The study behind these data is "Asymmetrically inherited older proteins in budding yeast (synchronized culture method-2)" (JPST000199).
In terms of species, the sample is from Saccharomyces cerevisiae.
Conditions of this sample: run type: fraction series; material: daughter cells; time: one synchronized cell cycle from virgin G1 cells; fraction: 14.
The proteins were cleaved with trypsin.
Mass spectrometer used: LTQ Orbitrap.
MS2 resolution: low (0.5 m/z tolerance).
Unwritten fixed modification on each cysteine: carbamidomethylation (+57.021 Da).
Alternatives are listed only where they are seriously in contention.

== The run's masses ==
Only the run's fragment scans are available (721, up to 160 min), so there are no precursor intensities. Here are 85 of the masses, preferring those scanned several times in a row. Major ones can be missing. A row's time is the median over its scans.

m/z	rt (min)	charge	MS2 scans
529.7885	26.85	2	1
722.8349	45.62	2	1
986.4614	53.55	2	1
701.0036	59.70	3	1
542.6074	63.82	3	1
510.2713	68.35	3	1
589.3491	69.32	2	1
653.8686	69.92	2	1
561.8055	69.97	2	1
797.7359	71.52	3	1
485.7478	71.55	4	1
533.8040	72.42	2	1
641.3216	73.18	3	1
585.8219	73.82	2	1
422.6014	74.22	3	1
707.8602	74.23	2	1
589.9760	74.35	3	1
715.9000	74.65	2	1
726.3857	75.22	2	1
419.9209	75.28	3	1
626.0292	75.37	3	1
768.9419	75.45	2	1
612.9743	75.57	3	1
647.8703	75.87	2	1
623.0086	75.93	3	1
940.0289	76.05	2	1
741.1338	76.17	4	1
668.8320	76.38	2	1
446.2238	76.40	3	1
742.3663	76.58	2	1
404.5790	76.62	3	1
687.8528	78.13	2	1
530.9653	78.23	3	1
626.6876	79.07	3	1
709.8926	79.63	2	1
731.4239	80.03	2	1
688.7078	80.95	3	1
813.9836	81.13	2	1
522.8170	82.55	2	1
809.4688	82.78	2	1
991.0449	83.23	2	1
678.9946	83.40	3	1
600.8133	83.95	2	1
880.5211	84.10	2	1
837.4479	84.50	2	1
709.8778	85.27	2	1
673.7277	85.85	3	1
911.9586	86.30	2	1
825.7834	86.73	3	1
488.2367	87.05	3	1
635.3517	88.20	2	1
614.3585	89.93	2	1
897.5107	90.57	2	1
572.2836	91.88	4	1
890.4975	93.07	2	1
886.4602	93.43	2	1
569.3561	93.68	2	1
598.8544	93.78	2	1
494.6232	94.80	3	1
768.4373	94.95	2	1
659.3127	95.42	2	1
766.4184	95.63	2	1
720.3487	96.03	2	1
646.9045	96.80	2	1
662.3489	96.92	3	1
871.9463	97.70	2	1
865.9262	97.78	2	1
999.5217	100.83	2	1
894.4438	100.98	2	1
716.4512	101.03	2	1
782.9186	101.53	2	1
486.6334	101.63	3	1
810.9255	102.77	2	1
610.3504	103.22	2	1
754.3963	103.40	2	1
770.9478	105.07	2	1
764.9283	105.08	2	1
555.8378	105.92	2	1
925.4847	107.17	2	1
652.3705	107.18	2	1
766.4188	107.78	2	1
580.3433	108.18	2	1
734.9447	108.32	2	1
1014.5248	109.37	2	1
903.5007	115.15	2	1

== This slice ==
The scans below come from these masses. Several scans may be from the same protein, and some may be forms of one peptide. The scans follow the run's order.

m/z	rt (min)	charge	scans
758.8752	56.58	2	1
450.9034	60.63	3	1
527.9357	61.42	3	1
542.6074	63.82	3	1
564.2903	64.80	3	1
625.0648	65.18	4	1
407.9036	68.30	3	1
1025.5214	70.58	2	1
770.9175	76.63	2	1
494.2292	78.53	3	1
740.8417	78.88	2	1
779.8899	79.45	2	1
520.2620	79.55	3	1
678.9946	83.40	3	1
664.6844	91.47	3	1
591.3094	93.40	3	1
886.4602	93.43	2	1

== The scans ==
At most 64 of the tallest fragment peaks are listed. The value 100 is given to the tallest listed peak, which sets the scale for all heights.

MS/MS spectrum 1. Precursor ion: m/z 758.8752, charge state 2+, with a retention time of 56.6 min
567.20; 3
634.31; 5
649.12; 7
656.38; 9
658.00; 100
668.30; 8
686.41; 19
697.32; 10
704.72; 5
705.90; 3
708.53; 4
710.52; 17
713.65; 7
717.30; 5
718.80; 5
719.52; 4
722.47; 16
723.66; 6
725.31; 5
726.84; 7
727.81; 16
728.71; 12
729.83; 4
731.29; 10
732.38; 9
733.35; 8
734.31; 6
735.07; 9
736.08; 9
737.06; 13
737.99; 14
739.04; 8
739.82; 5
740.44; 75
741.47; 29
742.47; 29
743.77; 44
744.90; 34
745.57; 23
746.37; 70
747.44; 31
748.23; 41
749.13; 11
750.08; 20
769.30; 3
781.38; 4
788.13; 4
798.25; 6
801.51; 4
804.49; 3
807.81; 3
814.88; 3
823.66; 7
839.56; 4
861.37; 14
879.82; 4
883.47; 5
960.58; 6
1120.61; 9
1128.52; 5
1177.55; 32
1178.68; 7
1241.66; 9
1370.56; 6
Putative peptide: TTHGCVINSSAIEK
Conf.: 99%
Identified fragments: 634.31 is y6; 656.38 is b6; 658.00 is y12^2; 708.53 is y13^2; 731.29 is y7-NH3; 748.23 is y7; 749.13 is y7 13C; 750.08 is prec-H2O^2; 769.30 is b7; 861.37 is y8; 883.47 is b8; 960.58 is y9; 1120.61 is y10; 1128.52 is b11; 1177.55 is y11; 1178.68 is y11 13C; 1241.66 is b12; 1370.56 is b13

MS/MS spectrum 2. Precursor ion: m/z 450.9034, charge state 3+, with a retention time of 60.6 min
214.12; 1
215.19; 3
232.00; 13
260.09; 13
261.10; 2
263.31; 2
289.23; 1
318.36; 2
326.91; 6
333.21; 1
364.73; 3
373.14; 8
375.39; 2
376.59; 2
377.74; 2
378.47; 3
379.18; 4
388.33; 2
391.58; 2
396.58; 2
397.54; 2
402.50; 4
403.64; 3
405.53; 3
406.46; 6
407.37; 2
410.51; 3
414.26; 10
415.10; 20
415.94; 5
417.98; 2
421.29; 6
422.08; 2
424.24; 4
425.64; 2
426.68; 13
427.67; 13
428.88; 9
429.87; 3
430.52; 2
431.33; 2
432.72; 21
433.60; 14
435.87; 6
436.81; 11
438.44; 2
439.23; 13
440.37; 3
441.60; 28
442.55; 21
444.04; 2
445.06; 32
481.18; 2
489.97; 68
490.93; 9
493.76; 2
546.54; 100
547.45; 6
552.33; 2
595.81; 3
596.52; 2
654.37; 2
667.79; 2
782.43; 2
Putative peptide: CVIPVQEHVNR
Conf.: 99%
Identified fragments: 232.00 is a2; 260.09 is b2; 373.14 is b3; 432.72 is y7-NH3^2 or y7-H2O^2; 441.60 is y7^2; 445.06 is prec-H2O^3; 489.97 is y8^2; 546.54 is y9^2; 595.81 is y10^2; 654.37 is y5; 782.43 is y6

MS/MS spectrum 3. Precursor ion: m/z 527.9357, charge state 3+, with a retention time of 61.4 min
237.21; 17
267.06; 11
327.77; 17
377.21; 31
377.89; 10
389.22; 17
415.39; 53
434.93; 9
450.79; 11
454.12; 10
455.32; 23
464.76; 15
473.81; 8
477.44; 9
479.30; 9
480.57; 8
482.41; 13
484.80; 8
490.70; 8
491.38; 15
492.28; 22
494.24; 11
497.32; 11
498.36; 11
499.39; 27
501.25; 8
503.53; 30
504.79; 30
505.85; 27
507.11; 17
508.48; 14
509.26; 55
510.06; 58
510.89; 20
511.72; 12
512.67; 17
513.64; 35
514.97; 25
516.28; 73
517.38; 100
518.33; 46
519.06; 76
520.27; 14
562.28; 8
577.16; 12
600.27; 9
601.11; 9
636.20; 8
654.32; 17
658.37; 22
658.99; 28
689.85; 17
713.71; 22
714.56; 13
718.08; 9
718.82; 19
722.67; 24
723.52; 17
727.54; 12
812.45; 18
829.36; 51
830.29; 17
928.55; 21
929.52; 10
Putative peptide: HEFYHDVHPPLGK[Label:13C(6)]
Conf.: 99%
Identified fragments: 267.06 is b2; 327.77 is y6^2; 377.21 is y7^2; 415.39 is b6^2; 434.93 is y8^2; 464.76 is b7^2; 499.39 is y5-H2O; 503.53 is y9^2; 517.38 is y5; 518.33 is y5 13C; 577.16 is b4; 654.32 is y6; 658.37 is y11^2; 829.36 is b6; 830.29 is b6 13C; 928.55 is b7; 929.52 is b7 13C

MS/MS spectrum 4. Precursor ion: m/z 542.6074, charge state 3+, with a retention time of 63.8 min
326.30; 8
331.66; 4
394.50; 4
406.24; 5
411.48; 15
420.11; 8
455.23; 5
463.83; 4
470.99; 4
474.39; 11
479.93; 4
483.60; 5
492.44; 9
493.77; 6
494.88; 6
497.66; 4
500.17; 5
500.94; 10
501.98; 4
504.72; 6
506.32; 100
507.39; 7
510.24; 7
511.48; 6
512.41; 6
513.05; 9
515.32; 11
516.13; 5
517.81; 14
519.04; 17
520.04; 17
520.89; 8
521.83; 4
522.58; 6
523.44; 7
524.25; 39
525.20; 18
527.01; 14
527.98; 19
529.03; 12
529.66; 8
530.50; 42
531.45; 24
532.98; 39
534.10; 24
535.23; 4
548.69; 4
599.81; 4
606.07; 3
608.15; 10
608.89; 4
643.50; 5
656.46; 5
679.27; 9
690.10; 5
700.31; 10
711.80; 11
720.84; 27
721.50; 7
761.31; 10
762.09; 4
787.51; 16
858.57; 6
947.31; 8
Putative peptide: NAEHQVCSGILYTK[Label:13C(6)]
Conf.: 99%
Identified fragments: 394.50 is y7^2; 420.11 is b7^2; 463.83 is b8^2; 474.39 is y8^2; 492.44 is b9^2; 512.41 is y4-H2O; 524.25 is y9^2; 530.50 is y4; 643.50 is y5; 656.46 is y11^2; 679.27 is b6; 700.31 is y6; 720.84 is y12^2; 787.51 is y7

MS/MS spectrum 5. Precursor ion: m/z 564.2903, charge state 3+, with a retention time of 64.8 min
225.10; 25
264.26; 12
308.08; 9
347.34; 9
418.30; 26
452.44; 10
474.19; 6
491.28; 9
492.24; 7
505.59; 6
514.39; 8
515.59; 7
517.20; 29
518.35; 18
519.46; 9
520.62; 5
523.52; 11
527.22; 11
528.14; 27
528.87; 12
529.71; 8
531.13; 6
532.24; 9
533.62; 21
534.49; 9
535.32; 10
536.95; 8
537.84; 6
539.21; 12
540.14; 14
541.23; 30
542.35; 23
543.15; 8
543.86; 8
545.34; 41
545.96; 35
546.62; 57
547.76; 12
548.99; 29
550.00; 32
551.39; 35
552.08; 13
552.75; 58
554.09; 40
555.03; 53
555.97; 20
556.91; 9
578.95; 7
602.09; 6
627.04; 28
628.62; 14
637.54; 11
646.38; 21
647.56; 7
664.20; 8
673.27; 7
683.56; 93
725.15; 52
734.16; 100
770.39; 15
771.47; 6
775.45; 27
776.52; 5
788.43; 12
Putative peptide: SHTIYWKEEVAATR
Conf.: 99%
Identified fragments: 225.10 is b2; 347.34 is y3; 418.30 is y4; 452.44 is y8^2; 514.39 is b8-H2O^2; 517.20 is y5; 523.52 is b8^2; 545.34 is y9^2; 578.95 is b9-H2O^2; 627.04 is y10^2; 637.54 is b10^2; 646.38 is y6; 647.56 is y6 13C; 683.56 is y11^2; 734.16 is y12^2; 770.39 is b6-H2O; 771.47 is b6-H2O 13C; 775.45 is y7; 776.52 is y7 13C; 788.43 is b6

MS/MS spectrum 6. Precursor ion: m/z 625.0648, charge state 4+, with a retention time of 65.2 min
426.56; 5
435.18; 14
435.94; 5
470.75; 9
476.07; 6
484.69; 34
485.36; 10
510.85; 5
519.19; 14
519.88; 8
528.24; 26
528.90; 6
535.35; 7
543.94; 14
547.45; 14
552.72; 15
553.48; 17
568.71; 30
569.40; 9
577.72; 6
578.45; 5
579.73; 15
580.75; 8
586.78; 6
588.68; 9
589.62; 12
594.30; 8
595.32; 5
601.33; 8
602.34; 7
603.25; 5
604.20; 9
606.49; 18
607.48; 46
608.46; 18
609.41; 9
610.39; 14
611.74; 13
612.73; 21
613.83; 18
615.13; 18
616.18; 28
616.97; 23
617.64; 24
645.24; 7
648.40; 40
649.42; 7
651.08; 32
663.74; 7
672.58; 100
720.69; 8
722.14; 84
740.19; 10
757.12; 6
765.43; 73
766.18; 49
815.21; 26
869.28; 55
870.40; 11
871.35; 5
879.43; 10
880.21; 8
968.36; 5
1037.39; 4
Putative peptide: NASHCAVEVSVDKPQNITPTTTK
Conf.: 90%
Identified fragments: 435.18 is b8^2; 484.69 is b9^2; 528.24 is b10^2; 543.94 is y15^3; 547.45 is y5; 577.72 is b11^2; 615.13 is y11^2; 648.40 is y6; 649.42 is y6 13C; 651.08 is b18^3; 672.58 is y12^2; 722.14 is y13^2; 740.19 is b7; 765.43 is y14^2; 815.21 is y15^2; 869.28 is b16^2 or b8; 879.43 is y16^2; 968.36 is b9; 1037.39 is b10-H2O

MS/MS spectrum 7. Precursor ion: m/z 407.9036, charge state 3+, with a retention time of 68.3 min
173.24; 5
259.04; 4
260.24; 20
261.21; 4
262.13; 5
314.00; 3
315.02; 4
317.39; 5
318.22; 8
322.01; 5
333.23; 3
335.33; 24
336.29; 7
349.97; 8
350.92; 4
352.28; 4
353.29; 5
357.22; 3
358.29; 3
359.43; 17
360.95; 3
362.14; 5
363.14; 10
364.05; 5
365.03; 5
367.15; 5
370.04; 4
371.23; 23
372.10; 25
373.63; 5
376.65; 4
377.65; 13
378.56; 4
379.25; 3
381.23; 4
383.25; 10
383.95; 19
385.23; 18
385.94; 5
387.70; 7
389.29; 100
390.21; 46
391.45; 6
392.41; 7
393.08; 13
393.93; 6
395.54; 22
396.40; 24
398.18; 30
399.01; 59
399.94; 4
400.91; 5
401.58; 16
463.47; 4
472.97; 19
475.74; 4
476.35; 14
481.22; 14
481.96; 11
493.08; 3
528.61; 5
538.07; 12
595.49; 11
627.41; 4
Putative peptide: FIHTQLSEIK[Label:13C(6)]
Conf.: 98%
Identified fragments: 395.54 is y3; 398.18 is b3; 481.22 is y8^2 or b4-H2O; 538.07 is y9^2; 595.49 is y5; 627.41 is b5

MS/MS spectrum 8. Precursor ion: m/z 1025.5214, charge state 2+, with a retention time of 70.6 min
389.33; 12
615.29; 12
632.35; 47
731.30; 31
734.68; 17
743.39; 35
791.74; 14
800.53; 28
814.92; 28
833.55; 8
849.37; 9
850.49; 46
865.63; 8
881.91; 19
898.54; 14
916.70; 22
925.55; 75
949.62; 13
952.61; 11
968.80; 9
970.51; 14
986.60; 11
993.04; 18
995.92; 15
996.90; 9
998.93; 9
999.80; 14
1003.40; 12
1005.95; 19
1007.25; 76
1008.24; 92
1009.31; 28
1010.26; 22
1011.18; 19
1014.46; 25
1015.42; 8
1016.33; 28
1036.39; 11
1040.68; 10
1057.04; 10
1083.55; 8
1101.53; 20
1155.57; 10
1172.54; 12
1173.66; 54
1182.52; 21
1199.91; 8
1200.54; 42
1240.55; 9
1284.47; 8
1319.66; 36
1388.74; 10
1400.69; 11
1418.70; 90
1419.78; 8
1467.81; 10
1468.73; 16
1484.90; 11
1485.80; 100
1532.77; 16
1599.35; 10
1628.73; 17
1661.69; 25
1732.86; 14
Putative peptide: SISYNPSQHSVLVNEANGK[Label:13C(6)]
Conf.: 99%
Identified fragments: 731.30 is b7-H2O; 743.39 is y14^2; 800.53 is y15^2; 833.55 is y8-NH3; 849.37 is a8; 850.49 is y8; 881.91 is y16^2; 925.55 is y17^2; 949.62 is y9; 1014.46 is b9; 1015.42 is b9 13C; 1016.33 is prec-H2O^2; 1083.55 is b10-H2O; 1101.53 is b10; 1173.66 is y11; 1182.52 is b11-H2O; 1200.54 is b11; 1388.74 is y13; 1467.81 is y14-H2O; 1468.73 is y14-NH3; 1485.80 is y14

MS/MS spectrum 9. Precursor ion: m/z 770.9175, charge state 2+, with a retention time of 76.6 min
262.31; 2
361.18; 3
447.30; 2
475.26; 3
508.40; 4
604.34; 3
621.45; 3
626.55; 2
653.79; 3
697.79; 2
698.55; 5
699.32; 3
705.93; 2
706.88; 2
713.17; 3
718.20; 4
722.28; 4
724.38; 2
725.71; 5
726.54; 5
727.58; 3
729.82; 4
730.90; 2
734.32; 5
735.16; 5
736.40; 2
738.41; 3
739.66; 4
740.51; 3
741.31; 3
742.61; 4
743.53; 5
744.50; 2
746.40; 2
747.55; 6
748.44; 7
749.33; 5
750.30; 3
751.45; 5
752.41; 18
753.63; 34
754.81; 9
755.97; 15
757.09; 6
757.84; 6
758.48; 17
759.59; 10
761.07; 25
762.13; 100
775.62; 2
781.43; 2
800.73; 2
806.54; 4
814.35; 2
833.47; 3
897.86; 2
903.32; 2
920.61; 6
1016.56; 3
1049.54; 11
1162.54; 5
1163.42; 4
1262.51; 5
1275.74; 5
Putative peptide: QHLIENGQLFVSR
Conf.: 99%
Identified fragments: 262.31 is y2; 475.26 is b4-NH3; 508.40 is y4; 706.88 is y12^2; 762.13 is prec-H2O^2; 806.54 is y7; 1016.56 is b9-NH3; 1049.54 is y9; 1262.51 is b11-NH3; 1275.74 is y11

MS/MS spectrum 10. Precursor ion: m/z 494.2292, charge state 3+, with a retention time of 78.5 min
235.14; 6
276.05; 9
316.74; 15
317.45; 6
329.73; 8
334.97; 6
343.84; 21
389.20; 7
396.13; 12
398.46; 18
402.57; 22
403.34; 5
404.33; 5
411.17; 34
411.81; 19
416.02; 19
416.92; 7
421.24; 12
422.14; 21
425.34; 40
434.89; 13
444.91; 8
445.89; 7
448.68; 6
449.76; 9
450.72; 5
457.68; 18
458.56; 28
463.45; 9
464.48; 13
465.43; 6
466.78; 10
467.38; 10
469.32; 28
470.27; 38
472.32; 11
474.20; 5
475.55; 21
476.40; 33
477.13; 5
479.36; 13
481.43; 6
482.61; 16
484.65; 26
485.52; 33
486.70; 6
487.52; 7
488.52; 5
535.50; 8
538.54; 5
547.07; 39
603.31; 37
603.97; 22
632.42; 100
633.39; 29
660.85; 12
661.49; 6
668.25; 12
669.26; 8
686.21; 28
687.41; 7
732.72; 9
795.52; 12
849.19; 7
Putative peptide: CDICHYPIQFK
Conf.: 99%
Identified fragments: 276.05 is b2; 316.74 is y5^2; 343.84 is b5^2; 389.20 is b3; 398.46 is y6^2; 422.14 is y3; 425.34 is b6^2; 466.78 is y7^2; 535.50 is y4; 547.07 is y8^2; 603.31 is y9^2; 632.42 is y5; 633.39 is y5 13C; 660.85 is y10^2; 668.25 is b10^2 or b5-H2O; 686.21 is b5; 687.41 is b5 13C; 795.52 is y6; 849.19 is b6

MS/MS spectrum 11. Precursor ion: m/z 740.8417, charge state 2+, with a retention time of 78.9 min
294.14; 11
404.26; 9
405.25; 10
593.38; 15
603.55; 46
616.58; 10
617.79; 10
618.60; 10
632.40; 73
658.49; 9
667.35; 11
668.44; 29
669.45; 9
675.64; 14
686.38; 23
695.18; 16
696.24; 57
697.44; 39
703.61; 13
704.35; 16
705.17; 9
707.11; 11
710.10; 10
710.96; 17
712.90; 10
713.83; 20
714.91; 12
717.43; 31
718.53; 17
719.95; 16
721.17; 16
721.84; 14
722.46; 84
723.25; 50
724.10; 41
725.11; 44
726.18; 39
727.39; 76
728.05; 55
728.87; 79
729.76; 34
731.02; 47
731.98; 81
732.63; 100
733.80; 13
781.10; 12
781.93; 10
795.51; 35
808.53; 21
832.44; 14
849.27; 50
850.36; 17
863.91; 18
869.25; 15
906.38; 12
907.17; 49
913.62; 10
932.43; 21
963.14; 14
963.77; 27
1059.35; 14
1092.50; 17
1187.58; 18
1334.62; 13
Same neutral mass as scan 10, at another charge and at about the same time. Shared peaks include scan 10's b5, b6, y5, y6 and y9^2.
Putative peptide: CDICHYPIQFK
Conf.: 99%
Identified fragments: 294.14 is y2; 404.26 is y3-H2O; 405.25 is y3-NH3; 603.55 is y9^2; 632.40 is y5; 686.38 is b5; 731.98 is prec-H2O^2; 795.51 is y6; 849.27 is b6; 850.36 is b6 13C; 932.43 is y7; 1059.35 is b8; 1092.50 is y8; 1187.58 is b9; 1334.62 is b10

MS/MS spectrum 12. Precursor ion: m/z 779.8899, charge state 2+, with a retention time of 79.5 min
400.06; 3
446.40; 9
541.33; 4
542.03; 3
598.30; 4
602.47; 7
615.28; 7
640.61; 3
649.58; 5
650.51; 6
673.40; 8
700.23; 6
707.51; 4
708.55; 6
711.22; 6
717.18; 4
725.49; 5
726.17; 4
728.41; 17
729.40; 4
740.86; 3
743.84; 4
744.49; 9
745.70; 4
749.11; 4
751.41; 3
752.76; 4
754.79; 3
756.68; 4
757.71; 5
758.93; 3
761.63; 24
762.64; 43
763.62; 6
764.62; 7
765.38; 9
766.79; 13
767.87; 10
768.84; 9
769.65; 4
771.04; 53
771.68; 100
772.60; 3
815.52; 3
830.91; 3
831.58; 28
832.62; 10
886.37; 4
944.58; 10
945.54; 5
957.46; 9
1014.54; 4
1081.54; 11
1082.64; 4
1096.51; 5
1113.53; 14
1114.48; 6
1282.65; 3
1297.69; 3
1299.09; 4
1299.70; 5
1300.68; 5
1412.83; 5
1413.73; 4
Putative peptide: CTTDHISAAGVWLK
Conf.: 99%
Identified fragments: 446.40 is y3; 541.33 is y10^2; 602.47 is y5; 615.28 is b5; 673.40 is y6; 728.41 is b6; 729.40 is b6 13C; 744.49 is y7; 771.04 is prec-H2O^2; 815.52 is b7; 831.58 is y8; 832.62 is y8 13C; 886.37 is b8; 944.58 is y9; 945.54 is y9 13C; 957.46 is b9; 1014.54 is b10; 1081.54 is y10; 1082.64 is y10 13C; 1113.53 is b11; 1114.48 is b11 13C; 1297.69 is y12; 1299.70 is b12; 1300.68 is b12 13C; 1412.83 is b13; 1413.73 is b13 13C

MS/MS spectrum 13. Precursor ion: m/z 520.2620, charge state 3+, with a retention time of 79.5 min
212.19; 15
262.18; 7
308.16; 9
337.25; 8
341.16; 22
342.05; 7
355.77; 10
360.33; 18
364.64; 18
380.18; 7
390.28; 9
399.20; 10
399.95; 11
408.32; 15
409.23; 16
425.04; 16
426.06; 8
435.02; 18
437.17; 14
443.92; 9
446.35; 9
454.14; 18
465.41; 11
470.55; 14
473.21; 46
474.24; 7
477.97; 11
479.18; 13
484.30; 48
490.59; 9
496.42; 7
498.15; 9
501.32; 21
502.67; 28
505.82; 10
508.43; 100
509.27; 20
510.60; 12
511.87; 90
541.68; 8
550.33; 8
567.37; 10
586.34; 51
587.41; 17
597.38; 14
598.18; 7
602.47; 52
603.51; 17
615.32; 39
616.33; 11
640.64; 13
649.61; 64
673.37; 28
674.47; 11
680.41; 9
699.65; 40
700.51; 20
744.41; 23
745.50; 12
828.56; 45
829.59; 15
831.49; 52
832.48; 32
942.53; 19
The same neutral mass as scan 12, at another charge and at about the same time. Recurring here: scan 12's b5, y3, y5, y6, y7 and y8.
Putative peptide: CTTDHISAAGVWLK
Conf.: 99%
Identified fragments: 262.18 is b2; 308.16 is b5^2; 337.25 is y6^2; 364.64 is b6^2; 408.32 is b7^2; 443.92 is b8^2; 446.35 is y3; 473.21 is y9^2; 479.18 is b9^2; 602.47 is y5; 603.51 is y5 13C; 615.32 is b5; 616.33 is b5 13C; 649.61 is y12^2; 673.37 is y6; 674.47 is y6 13C; 699.65 is y13^2; 744.41 is y7; 745.50 is y7 13C; 831.49 is y8; 832.48 is y8 13C

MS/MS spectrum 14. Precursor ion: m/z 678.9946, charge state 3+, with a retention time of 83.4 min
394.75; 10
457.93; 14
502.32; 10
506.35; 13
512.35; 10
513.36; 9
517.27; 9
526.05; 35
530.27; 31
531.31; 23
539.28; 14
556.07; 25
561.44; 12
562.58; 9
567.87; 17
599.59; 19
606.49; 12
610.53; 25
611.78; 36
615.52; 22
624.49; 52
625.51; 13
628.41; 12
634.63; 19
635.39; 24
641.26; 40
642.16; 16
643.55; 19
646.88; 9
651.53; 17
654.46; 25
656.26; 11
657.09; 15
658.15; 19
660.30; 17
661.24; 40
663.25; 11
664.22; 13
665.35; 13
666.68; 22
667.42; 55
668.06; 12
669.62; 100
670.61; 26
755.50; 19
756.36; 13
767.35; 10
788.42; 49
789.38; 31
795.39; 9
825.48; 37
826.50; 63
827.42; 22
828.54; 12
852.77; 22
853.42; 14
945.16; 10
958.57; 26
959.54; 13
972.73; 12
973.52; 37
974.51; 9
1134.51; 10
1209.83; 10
Putative peptide: SDKDHIAFYGIFDGHGGAK
Conf.: 99%
Identified fragments: 457.93 is b8^2; 526.05 is y6; 539.28 is b9^2; 561.44 is y11^2; 567.87 is b10^2; 611.78 is y17^3; 624.49 is b11^2; 641.26 is y7; 642.16 is y7 13C; 755.50 is b13^2; 767.35 is b7; 788.42 is y8; 789.38 is y8 13C; 795.39 is y15^2; 852.77 is b15^2 or y16^2; 945.16 is b18^2; 958.57 is y10; 959.54 is y10 13C; 1134.51 is b10

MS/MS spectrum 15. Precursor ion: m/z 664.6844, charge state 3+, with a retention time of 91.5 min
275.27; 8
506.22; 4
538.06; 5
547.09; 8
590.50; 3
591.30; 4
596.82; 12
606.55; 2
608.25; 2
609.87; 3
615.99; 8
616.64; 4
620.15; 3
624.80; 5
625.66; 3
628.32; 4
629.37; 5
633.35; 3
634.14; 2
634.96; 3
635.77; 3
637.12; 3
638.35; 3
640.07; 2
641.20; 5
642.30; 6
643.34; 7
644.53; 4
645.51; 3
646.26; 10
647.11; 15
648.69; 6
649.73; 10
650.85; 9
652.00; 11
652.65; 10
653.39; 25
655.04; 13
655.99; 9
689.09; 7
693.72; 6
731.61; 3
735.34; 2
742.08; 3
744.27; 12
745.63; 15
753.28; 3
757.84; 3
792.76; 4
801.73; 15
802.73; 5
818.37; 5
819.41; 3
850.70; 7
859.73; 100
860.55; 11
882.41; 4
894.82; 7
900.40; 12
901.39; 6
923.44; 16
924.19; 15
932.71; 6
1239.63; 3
Putative peptide: FGWDTHGVPIEHIIDKK
Conf.: 99%
Identified fragments: 275.27 is y2; 506.22 is b4; 547.09 is y9^2 or b10-H2O^2; 596.82 is y10^2 or y15^3; 624.80 is y11^2; 744.27 is b6 or y13^2; 745.63 is b13^2; 801.73 is y14^2 or b14^2; 859.73 is b15^2; 900.40 is b8; 901.39 is b8 13C; 923.44 is b16^2 or y16^2; 1239.63 is b11

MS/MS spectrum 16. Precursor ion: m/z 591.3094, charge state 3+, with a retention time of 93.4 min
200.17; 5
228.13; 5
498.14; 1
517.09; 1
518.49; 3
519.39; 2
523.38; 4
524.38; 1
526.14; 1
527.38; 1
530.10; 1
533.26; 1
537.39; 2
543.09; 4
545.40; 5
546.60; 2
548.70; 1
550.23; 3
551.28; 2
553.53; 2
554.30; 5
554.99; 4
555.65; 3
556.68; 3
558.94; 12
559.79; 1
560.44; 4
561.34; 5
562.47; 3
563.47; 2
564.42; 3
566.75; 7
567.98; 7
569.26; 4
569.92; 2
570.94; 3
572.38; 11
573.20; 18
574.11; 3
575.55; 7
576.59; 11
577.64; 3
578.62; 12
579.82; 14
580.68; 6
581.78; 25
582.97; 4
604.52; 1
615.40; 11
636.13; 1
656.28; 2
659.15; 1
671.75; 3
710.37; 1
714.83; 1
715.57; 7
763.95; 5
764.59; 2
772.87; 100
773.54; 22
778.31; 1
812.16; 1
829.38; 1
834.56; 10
Putative peptide: NIDSLLANSYLHQQR
Conf.: 99%
Identified fragments: 200.17 is a2; 228.13 is b2; 523.38 is y8^2; 558.94 is y9^2; 615.40 is y10^2; 715.57 is y12^2; 772.87 is y13^2

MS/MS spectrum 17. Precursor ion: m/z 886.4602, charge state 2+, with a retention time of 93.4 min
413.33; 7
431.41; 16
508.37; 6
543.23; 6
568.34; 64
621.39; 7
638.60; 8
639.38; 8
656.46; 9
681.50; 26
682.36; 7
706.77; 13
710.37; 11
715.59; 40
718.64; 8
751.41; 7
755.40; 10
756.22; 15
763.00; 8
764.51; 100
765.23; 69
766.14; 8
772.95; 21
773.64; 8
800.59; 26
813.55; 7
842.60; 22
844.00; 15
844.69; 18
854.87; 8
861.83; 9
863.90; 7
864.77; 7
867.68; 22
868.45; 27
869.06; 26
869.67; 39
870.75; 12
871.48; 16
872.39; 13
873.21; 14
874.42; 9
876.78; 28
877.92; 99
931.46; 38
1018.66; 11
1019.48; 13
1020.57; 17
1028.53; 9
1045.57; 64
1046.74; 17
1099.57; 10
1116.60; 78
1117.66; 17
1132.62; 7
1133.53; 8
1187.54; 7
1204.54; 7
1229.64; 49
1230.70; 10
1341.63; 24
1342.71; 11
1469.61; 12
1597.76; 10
Putative peptide: NIDSLLANSYLHQQR
Conf.: 99%
Identified fragments: 431.41 is y3; 543.23 is b5; 568.34 is y4; 638.60 is b6-H2O; 639.38 is b6-NH3; 656.46 is b6; 681.50 is y5; 682.36 is y5 13C; 710.37 is b7-NH3; 715.59 is y12^2; 772.95 is y13^2; 813.55 is a8; 844.69 is y6; 877.92 is prec-H2O^2; 931.46 is y7; 1028.53 is y8-NH3; 1045.57 is y8; 1046.74 is y8 13C; 1099.57 is y9-NH3; 1116.60 is y9; 1117.66 is y9 13C; 1187.54 is b11-NH3; 1204.54 is b11; 1229.64 is y10; 1230.70 is y10 13C; 1341.63 is b12; 1469.61 is b13; 1597.76 is b14

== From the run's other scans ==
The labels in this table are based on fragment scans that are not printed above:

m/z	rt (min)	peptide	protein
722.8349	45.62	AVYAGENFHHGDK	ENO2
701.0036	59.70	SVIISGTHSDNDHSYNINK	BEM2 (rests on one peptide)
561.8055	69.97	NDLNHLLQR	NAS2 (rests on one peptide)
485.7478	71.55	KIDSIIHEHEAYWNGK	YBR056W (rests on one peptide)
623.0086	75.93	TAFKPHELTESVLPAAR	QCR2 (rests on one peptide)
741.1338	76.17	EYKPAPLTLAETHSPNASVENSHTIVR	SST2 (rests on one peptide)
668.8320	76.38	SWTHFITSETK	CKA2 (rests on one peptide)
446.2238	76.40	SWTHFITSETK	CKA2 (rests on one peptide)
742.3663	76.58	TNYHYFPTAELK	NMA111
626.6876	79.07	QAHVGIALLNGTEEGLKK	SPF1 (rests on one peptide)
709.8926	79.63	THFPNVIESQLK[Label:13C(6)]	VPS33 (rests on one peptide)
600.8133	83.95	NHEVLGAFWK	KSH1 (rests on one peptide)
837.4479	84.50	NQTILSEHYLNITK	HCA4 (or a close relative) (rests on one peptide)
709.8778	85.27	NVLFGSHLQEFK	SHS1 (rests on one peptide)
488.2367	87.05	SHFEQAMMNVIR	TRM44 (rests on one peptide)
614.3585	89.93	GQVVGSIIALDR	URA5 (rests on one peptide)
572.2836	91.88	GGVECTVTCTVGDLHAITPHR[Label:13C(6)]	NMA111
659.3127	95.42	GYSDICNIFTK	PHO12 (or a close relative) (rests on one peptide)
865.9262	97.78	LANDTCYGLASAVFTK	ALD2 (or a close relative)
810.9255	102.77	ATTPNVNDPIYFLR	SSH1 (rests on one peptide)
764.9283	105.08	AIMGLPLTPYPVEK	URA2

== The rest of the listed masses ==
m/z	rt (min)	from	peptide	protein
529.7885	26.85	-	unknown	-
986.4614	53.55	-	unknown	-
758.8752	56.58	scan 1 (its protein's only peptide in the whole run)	TTHGCVINSSAIEK	UGA2 (rests on one peptide)
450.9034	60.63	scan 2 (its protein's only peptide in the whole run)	CVIPVQEHVNR	ICL1 (rests on one peptide)
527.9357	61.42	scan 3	HEFYHDVHPPLGK[Label:13C(6)]	PMT2 (or a close relative)
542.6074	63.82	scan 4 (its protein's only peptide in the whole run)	NAEHQVCSGILYTK[Label:13C(6)]	OPY1 (rests on one peptide)
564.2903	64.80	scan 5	SHTIYWKEEVAATR	ACC1
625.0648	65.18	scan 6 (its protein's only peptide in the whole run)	NASHCAVEVSVDKPQNITPTTTK	POL1 (rests on one peptide)
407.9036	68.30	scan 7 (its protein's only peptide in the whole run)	FIHTQLSEIK[Label:13C(6)]	NUP192 (rests on one peptide)
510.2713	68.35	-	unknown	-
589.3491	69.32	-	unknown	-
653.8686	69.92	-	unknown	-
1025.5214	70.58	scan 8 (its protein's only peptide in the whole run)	SISYNPSQHSVLVNEANGK[Label:13C(6)]	COP1 (rests on one peptide)
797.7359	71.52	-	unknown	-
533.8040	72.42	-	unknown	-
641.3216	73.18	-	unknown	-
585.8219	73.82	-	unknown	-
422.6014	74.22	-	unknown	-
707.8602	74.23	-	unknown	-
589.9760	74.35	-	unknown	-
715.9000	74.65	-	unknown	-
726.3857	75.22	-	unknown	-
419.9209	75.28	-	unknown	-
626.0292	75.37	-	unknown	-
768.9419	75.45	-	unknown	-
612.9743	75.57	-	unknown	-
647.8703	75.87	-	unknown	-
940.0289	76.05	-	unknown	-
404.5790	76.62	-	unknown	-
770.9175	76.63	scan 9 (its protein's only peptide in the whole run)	QHLIENGQLFVSR	GCN3 (rests on one peptide)
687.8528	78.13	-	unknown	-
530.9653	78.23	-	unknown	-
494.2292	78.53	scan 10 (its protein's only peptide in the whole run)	CDICHYPIQFK	SSM4 (rests on one peptide)
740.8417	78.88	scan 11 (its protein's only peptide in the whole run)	CDICHYPIQFK	SSM4 (rests on one peptide)
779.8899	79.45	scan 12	CTTDHISAAGVWLK	ACO2
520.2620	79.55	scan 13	CTTDHISAAGVWLK	ACO2
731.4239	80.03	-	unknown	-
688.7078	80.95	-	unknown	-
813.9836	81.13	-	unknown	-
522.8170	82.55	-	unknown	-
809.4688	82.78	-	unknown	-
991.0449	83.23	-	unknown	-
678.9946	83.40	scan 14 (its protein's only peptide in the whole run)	SDKDHIAFYGIFDGHGGAK	PTC2 (rests on one peptide)
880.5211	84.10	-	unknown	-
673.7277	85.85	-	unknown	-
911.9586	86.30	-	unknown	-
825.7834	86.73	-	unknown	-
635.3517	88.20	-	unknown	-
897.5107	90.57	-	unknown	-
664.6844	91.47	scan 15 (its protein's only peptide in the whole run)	FGWDTHGVPIEHIIDKK	ILS1 (rests on one peptide)
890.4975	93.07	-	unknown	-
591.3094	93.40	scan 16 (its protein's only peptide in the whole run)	NIDSLLANSYLHQQR	ATF2 (rests on one peptide)
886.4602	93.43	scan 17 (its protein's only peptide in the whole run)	NIDSLLANSYLHQQR	ATF2 (rests on one peptide)
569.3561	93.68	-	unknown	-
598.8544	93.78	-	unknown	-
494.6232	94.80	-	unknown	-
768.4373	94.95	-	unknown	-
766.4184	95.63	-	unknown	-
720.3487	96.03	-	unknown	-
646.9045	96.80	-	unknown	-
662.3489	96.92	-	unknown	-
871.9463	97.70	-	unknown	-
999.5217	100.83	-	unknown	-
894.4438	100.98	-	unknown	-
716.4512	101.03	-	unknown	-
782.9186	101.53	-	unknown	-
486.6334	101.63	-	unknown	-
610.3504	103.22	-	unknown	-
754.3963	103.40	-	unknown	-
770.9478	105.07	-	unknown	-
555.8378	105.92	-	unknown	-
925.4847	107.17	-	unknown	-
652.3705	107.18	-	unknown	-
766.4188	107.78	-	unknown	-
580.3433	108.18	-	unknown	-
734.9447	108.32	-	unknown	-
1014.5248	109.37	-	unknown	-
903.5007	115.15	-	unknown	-